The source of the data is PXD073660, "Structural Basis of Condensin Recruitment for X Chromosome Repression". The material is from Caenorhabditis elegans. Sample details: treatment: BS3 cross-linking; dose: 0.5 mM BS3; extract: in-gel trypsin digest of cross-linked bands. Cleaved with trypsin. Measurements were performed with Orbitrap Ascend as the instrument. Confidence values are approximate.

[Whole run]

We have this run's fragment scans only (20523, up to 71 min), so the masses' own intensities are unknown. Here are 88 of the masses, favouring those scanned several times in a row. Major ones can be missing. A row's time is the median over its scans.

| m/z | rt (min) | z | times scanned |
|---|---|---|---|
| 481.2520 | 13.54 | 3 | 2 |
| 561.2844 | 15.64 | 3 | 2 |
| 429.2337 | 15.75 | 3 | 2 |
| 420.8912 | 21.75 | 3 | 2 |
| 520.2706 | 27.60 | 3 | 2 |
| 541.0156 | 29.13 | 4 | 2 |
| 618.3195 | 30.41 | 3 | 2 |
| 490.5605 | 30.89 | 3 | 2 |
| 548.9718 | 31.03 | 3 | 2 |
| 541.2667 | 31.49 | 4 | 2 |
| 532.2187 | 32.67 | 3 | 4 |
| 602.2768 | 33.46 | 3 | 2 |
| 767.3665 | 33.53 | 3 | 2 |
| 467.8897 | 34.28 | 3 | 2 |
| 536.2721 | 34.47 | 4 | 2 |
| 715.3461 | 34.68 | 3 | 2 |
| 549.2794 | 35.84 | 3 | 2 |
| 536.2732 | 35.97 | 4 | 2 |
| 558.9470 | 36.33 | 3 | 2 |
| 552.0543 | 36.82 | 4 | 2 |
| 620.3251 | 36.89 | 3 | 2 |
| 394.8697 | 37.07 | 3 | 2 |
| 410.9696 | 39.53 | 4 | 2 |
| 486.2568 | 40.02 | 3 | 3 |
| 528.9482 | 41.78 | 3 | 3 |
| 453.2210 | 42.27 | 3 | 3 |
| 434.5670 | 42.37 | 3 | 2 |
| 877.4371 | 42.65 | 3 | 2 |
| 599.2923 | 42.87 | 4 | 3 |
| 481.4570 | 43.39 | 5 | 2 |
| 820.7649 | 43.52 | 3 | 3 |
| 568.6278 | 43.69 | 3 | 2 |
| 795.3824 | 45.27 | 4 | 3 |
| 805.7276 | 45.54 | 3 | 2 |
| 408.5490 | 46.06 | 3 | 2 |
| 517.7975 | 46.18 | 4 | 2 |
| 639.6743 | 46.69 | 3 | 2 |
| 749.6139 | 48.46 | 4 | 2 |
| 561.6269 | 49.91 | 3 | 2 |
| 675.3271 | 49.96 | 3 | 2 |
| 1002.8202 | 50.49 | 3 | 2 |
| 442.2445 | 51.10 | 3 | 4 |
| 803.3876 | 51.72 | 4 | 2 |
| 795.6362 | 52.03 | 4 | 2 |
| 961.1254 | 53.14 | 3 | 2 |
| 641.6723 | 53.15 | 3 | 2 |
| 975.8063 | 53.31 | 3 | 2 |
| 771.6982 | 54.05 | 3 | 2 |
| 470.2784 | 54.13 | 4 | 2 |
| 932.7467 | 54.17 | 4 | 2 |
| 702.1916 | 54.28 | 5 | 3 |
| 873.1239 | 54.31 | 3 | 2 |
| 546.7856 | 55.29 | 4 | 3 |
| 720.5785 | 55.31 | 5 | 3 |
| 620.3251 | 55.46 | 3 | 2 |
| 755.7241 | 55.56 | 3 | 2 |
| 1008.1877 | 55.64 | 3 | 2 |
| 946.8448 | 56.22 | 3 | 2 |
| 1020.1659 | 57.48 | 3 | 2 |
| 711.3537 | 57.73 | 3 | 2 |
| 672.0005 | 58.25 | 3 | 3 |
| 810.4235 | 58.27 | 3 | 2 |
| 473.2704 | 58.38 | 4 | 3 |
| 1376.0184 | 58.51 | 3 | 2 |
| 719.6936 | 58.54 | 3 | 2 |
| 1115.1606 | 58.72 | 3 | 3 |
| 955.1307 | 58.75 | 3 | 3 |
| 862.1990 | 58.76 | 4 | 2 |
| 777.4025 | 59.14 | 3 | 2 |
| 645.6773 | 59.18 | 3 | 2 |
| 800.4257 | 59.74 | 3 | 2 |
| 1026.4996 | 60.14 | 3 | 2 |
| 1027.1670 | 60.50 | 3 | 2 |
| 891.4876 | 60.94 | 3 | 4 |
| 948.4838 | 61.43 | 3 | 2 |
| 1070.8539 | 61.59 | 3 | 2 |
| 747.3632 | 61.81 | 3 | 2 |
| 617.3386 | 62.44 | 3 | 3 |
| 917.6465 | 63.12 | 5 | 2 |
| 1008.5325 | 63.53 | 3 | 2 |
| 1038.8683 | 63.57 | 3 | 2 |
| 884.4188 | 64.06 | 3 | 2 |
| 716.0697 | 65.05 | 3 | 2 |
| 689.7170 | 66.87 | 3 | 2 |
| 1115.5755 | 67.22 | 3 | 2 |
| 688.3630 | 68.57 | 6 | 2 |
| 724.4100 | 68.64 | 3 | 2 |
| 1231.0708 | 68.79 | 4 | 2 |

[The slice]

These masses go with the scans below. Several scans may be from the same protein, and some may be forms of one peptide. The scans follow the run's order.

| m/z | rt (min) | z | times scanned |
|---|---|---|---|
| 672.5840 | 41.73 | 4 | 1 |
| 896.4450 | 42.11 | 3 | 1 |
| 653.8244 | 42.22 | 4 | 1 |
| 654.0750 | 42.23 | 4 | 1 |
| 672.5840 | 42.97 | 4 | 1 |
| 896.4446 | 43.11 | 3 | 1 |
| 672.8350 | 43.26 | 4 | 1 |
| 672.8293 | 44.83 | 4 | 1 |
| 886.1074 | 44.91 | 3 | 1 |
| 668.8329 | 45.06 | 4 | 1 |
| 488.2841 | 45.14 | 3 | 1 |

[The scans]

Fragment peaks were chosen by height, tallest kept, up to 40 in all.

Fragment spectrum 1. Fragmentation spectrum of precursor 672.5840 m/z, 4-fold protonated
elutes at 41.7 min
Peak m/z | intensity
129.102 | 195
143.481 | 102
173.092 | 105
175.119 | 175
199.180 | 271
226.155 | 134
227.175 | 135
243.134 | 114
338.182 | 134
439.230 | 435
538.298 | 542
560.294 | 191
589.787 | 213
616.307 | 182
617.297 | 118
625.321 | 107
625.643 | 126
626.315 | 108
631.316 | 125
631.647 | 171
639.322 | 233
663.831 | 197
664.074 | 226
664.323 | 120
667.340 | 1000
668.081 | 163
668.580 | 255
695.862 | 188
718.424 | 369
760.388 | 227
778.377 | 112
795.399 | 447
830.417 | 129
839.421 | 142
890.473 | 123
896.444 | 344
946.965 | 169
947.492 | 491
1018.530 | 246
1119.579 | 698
Best match: (cam)-SKKYELDQEVIEASNTQEVTYR (15%); or SK(cam)KYELDQEVIEASNTQEVTYR (15%); or SKK(cam)YELDQEVIEASNTQEVTYR (15%); or SKKYELD(cam)QEVIEASNTQEVTYR (5%)
The peaks do not settle the modification site.
Protein: Chromosome condensation protein dpy-27 (dpy-27, P48996), if the peptide is right
Assignments, taking the likeliest candidate:
y1: 175.119
EL internal: 243.134
y2: 338.182
y3: 439.230
y4: 538.298
b9++: 589.787
b16+++: 631.647
b10++: 639.322
y5: 667.340
prec-H2O++++: 668.081
b11++: 695.862
b12++: 760.388
y6-NH3: 778.377
y6: 795.399
b14-H2O++: 830.417
b14++: 839.421
y7: 896.444
b16++: 946.965

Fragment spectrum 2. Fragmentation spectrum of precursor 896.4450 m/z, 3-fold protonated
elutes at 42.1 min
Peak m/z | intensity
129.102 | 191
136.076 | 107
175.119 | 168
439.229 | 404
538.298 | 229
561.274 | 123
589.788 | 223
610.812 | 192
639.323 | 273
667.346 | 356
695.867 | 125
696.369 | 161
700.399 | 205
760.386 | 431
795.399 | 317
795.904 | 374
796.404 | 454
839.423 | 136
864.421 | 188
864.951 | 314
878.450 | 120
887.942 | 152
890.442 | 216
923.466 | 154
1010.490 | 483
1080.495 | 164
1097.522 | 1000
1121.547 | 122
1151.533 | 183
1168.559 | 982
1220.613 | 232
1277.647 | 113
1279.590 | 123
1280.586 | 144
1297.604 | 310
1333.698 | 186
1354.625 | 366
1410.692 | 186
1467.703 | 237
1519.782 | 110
Best match: SKKYELDQEVIE(cam)ASNTQEVTYR (30%); or (cam)-SKKYELDQEVIEASNTQEVTYR (10%); or SK(cam)KYELDQEVIEASNTQEVTYR (10%); or SKK(cam)YELDQEVIEASNTQEVTYR (10%)
The peaks do not settle the modification site.
Protein: Chromosome condensation protein dpy-27 (dpy-27, P48996), if the peptide is right
Assignments, taking the likeliest candidate:
imm Y: 136.076
y1: 175.119
y3: 439.229
y4: 538.298
b9++: 561.274
b10++: 610.812
y5: 667.346
b12++: 760.386
y6: 795.399
b13++: 795.904
b13++ 13C: 796.404
b14++: 839.423
prec-H2O+++: 890.442
y8: 1010.490
y9-NH3: 1080.495
y9: 1097.522
b9: 1121.547
y10-NH3: 1151.533
y10: 1168.559
b10: 1220.613
b11: 1333.698
y11: 1354.625
y12: 1467.703

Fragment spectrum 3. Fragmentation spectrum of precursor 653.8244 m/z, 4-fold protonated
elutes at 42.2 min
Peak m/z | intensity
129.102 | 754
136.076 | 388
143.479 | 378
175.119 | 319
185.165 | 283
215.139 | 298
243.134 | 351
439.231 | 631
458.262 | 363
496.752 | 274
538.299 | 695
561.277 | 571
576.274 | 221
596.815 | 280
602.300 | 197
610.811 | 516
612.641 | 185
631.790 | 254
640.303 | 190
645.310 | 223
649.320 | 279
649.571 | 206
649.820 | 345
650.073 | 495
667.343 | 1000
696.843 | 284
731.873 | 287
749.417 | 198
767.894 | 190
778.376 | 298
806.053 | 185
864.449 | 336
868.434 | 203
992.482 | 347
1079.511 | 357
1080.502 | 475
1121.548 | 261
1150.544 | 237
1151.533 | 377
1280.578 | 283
Best match: SKKYELDQEVIEASNT(-h2o)QEVTYR (55%); or SKKYELDQEVIEAS(-h2o)NTQEVTYR (30%)
The peaks do not settle the modification site.
Protein: Chromosome condensation protein dpy-27 (dpy-27, P48996)
Assignments, taking the likeliest candidate:
imm Y: 136.076
y1: 175.119
EL-CO internal: 215.139
EL internal: 243.134
y3: 439.231
b8++: 496.752
y4: 538.299
b9++: 561.277
b10-NH3++: 602.300
b10++: 610.811
y11-NH3++: 631.790
y11++: 640.303
b17+++: 649.320
prec-NH3++++: 649.571
prec-NH3++++ 13C: 649.820
prec-NH3++++ 13C2: 650.073
y5: 667.343
y12++: 696.843
b12++: 731.873
b6: 749.417
y6-NH3: 778.376
b7: 864.449
y8: 992.482
y9: 1079.511
b9: 1121.548
y10: 1150.544

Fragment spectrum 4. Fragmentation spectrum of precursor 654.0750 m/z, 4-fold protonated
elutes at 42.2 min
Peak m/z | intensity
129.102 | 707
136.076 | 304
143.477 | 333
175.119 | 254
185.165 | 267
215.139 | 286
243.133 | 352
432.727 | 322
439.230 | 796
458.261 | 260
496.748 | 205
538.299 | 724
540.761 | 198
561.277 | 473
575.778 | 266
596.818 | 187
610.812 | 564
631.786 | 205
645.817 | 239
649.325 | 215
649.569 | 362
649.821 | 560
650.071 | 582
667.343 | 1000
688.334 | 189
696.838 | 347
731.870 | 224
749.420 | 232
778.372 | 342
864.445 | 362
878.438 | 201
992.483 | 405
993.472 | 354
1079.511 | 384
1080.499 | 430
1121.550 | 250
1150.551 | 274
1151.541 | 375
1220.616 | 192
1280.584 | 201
Best match: SKKYELDQEVIEASN(-nh3)TQEVTYR (45%); or SKKYELDQEVIEASNTQ(-nh3)EVTYR (30%)
The peaks do not settle the modification site.
Protein: Chromosome condensation protein dpy-27 (dpy-27, P48996), if the peptide is right
Assignments, taking the likeliest candidate:
imm Y: 136.076
y1: 175.119
EL-CO internal: 215.139
EL internal: 243.133
b7++: 432.727
y3: 439.230
y4: 538.299
b9++: 561.277
b10++: 610.812
y11-H2O++: 631.786
y5-H2O: 649.325
prec-H2O++++: 649.569
prec-NH3++++: 649.821
prec-NH3++++ 13C: 650.071
y5: 667.343
y12-H2O++: 688.334
b12++: 731.870
b6: 749.420
y6-NH3: 778.372
b7: 864.445
y7-H2O: 878.438
y8: 993.472
b19-NH3++: 1079.511
y9: 1080.499
b9: 1121.550
y10: 1151.541
b10: 1220.616
y11: 1280.584

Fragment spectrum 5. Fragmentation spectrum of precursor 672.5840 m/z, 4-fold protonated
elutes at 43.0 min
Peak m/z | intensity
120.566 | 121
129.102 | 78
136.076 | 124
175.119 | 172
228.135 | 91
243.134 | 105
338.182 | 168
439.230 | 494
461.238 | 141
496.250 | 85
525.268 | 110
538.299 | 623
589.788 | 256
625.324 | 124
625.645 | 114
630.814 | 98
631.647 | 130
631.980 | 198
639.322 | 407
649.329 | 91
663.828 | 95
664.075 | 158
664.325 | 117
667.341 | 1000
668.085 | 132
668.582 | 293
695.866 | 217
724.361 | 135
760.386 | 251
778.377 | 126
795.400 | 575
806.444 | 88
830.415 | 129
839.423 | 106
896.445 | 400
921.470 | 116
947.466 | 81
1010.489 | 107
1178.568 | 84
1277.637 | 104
Best match: (cam)-SKKYELDQEVIEASNTQEVTYR (25%); or SK(cam)KYELDQEVIEASNTQEVTYR (20%); or SKK(cam)YELDQEVIEASNTQEVTYR (20%); or SKKYE(cam)LDQEVIEASNTQEVTYR (5%)
The peaks do not settle the modification site.
Protein: Chromosome condensation protein dpy-27 (dpy-27, P48996), if the peptide is right
Assignments, taking the likeliest candidate:
imm Y: 136.076
y1: 175.119
EL internal: 243.134
y2: 338.182
y3: 439.230
b7++: 461.238
b8++: 525.268
y4: 538.299
b9++: 589.788
b10-NH3++: 630.814
b16+++: 631.647
b16+++ 13C: 631.980
b10++: 639.322
y5-H2O: 649.329
y5: 667.341
prec-H2O++++: 668.085
b11++: 695.866
b12++: 760.386
y6-NH3: 778.377
y6: 795.400
b6: 806.444
b14-H2O++: 830.415
b14++: 839.423
y7: 896.445
b7: 921.470
y8: 1010.489
b9: 1178.568
b10: 1277.637

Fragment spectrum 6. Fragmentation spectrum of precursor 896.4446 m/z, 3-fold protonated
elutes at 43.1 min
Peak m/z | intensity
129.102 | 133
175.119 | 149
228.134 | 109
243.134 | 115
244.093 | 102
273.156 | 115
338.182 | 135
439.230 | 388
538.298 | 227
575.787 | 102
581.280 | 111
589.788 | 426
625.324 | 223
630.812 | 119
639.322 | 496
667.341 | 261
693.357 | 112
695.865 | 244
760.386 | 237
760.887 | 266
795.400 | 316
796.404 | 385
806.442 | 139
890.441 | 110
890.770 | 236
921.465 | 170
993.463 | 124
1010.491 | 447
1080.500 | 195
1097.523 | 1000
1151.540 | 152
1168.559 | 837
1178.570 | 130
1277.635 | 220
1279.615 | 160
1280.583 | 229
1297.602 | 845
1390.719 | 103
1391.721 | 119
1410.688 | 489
Best match: (cam)-SKKYELDQEVIEASNTQEVTYR (45%); or SK(cam)KYELDQEVIEASNTQEVTYR (20%)
The peaks do not settle the modification site.
Protein: Chromosome condensation protein dpy-27 (dpy-27, P48996), if the peptide is right
Assignments, taking the likeliest candidate:
y1: 175.119
EL internal: 243.134
DQ internal: 244.093
b2: 273.156
y2: 338.182
y3: 439.230
y4: 538.298
b9-NH3++: 581.280
b9++: 589.788
b10-NH3++: 630.812
b10++: 639.322
y5: 667.341
b5: 693.357
b11++: 695.865
b12++: 760.386
b12++ 13C: 760.887
y6: 795.400
b6: 806.442
prec-H2O+++: 890.441
prec-NH3+++: 890.770
b7: 921.465
y8-NH3: 993.463
y8: 1010.491
y9-NH3: 1080.500
y9: 1097.523
y10-NH3: 1151.540
y10: 1168.559
b9: 1178.570
b10: 1277.635
y11-NH3: 1280.583
y11: 1297.602
b11: 1390.719
b11 13C: 1391.721
y12: 1410.688

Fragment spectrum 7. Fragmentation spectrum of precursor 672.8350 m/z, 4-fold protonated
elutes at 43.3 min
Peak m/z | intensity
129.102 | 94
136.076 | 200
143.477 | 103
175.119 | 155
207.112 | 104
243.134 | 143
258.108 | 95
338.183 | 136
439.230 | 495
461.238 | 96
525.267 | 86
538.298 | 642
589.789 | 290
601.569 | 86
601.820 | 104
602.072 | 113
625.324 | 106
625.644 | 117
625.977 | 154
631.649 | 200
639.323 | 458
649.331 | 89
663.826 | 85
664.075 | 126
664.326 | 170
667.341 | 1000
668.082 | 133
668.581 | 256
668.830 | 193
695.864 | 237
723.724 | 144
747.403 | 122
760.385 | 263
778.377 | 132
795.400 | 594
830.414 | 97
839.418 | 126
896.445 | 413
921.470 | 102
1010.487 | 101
Best match: SK(cm)KYELDQEVIEASNTQEVTYR (15%); or SKK(cm)YELDQEVIEASNTQEVTYR (15%)
The peaks do not settle the modification site.
Protein: Chromosome condensation protein dpy-27 (dpy-27, P48996), if the peptide is right
Assignments, taking the likeliest candidate:
imm Y: 136.076
y1: 175.119
EL internal: 243.134
QE internal: 258.108
y2: 338.183
y3: 439.230
y4: 538.298
y5-H2O: 649.331
y5: 667.341
y6-NH3: 778.377
y6: 795.400
y7: 896.445
y8: 1010.487

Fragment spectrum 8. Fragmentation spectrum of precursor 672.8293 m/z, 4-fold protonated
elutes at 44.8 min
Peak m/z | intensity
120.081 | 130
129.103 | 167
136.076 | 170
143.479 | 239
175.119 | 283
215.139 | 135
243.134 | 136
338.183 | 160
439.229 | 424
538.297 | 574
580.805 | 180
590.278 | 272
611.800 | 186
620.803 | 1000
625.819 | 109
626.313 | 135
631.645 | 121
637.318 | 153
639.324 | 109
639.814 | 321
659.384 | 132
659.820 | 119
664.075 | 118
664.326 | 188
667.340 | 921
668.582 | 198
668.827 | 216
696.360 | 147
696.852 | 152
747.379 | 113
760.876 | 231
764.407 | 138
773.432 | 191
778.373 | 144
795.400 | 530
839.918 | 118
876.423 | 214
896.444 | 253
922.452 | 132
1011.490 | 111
Best match: SK(cm)KYELDQEVIEASNTQEVTYR (35%); or SKK(cm)YELDQEVIEASNTQEVTYR (35%)
The peaks do not settle the modification site.
Protein: Chromosome condensation protein dpy-27 (dpy-27, P48996), if the peptide is right
Assignments, taking the likeliest candidate:
imm Y: 136.076
y1: 175.119
EL-CO internal: 215.139
EL internal: 243.134
y2: 338.183
y3: 439.229
y4: 538.297
b9++: 590.278
b10++: 639.814
y5: 667.340
b11++: 696.360
b12++: 760.876
y6-NH3: 778.373
y6: 795.400
b14++: 839.918
y7: 896.444
b7: 922.452
b17++: 1011.490

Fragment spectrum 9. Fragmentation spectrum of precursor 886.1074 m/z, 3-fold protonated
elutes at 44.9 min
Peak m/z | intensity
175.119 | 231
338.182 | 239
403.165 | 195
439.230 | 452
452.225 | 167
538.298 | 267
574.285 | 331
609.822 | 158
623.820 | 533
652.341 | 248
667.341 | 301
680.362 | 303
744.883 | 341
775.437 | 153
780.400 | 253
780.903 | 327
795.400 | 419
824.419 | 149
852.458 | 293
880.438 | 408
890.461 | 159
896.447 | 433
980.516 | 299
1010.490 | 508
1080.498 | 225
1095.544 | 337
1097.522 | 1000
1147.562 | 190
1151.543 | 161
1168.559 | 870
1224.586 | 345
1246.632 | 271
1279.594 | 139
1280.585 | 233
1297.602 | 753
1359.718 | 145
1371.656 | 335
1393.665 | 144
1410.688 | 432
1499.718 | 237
Best match: (+26)-SKKYELDQEVIEASNTQEVTYR (60%)
Protein: Chromosome condensation protein dpy-27 (dpy-27, P48996), if the peptide is right
Assignments:
y1: 175.119
y2: 338.182
y3: 439.230
y4: 538.298
b9++: 574.285
b10++: 623.820
y5: 667.341
b11++: 680.362
b12++: 744.883
b6: 775.437
b13++: 780.400
b13++ 13C: 780.903
y6: 795.400
prec-NH3+++: 880.438
b7: 890.461
y7: 896.447
y8: 1010.490
y9-NH3: 1080.498
y9: 1097.522
b9: 1147.562
y10-NH3: 1151.543
y10: 1168.559
b10: 1246.632
y11-H2O: 1279.594
y11-NH3: 1280.585
y11: 1297.602
b11: 1359.718
y12-NH3: 1393.665
y12: 1410.688

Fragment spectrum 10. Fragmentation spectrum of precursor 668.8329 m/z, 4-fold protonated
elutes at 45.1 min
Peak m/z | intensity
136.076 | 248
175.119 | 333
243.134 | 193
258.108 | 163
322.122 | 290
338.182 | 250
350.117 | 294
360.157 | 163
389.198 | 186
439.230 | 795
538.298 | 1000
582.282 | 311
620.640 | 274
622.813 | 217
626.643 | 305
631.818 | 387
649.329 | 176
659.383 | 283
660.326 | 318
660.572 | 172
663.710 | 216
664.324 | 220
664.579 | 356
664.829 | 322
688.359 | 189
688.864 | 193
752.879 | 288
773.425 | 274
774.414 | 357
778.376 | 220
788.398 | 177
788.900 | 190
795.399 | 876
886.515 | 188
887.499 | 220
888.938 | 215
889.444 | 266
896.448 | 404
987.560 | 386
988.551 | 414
Best match: (ac)-SKKYELDQEVIEASNTQEVTYR (75%)
Protein: Chromosome condensation protein dpy-27 (dpy-27, P48996), if the peptide is right
Assignments:
imm Y: 136.076
y1: 175.119
EL internal: 243.134
QE internal: 258.108
y2: 338.182
y6-H2O++: 389.198
y3: 439.230
y4: 538.298
b9++: 582.282
b10-H2O++: 622.813
b16+++: 626.643
b10++: 631.818
y5-H2O: 649.329
prec-H2O++++: 664.324
prec-NH3++++: 664.579
prec-NH3++++ 13C: 664.829
b11++: 688.359
b11++ 13C: 688.864
b12++: 752.879
b6-H2O: 773.425
y6-NH3: 778.376
b13++: 788.398
b13++ 13C: 788.900
y6: 795.399
b15++: 888.938
b15++ 13C: 889.444
y7: 896.448

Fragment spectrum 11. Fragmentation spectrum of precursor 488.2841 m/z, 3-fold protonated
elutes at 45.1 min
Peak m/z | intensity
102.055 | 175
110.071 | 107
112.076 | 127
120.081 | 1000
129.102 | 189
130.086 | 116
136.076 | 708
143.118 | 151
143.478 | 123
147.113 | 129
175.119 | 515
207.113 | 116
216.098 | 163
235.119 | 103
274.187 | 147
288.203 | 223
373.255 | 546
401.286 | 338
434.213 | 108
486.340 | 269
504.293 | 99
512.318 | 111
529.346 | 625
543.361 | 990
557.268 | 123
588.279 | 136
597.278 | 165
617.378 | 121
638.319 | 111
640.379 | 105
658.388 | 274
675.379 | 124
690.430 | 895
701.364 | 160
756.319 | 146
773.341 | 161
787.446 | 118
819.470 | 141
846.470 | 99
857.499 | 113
Best match: LPHLK(fo)STEQLLR (85%)
Protein: Chromosome condensation protein dpy-27 (dpy-27, P48996)
Assignments:
imm E: 102.055
imm H: 110.071
y1: 175.119
y2: 288.203
y3: 401.286
PHLK(fo) internal: 504.293
y4-NH3: 512.318
y4: 529.346
b5: 617.378
y5-H2O: 640.379
y5: 658.388
y11++: 675.379
b7-H2O: 787.446
y7: 846.470

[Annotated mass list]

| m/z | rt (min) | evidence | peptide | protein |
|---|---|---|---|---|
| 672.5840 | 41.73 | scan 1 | (cam)-SKKYELDQEVIEASNTQEVTYR (only a guess) | dpy-27, if the peptide is right |
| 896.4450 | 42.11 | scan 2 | SKKYELDQEVIE(cam)ASNTQEVTYR (only a guess) | dpy-27, if the peptide is right |
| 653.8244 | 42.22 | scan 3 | SKKYELDQEVIEASNT(-h2o)QEVTYR (site uncertain) | dpy-27 |
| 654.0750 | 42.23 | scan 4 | SKKYELDQEVIEASN(-nh3)TQEVTYR (only a guess) | dpy-27, if the peptide is right |
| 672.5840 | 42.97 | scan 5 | (cam)-SKKYELDQEVIEASNTQEVTYR (only a guess) | dpy-27, if the peptide is right |
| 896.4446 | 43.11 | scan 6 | (cam)-SKKYELDQEVIEASNTQEVTYR (only a guess) | dpy-27, if the peptide is right |
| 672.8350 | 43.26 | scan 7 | SK(cm)KYELDQEVIEASNTQEVTYR (only a guess) | dpy-27, if the peptide is right |
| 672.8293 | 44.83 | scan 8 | SK(cm)KYELDQEVIEASNTQEVTYR (only a guess) | dpy-27, if the peptide is right |
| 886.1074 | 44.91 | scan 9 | (+26)-SKKYELDQEVIEASNTQEVTYR (uncertain) | dpy-27, if the peptide is right |
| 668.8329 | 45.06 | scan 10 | (ac)-SKKYELDQEVIEASNTQEVTYR (uncertain) | dpy-27, if the peptide is right |
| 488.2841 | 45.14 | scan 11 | LPHLK(fo)STEQLLR | dpy-27 |

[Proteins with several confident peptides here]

- Scans 3 and 11: 2 peptides of Chromosome condensation protein dpy-27 (dpy-27, P48996). These scans cover residues 571-604 of its 1469 residues. Scans 1, 2, 4, 5, 6, 7, 8, 9 and 10 may belong here too.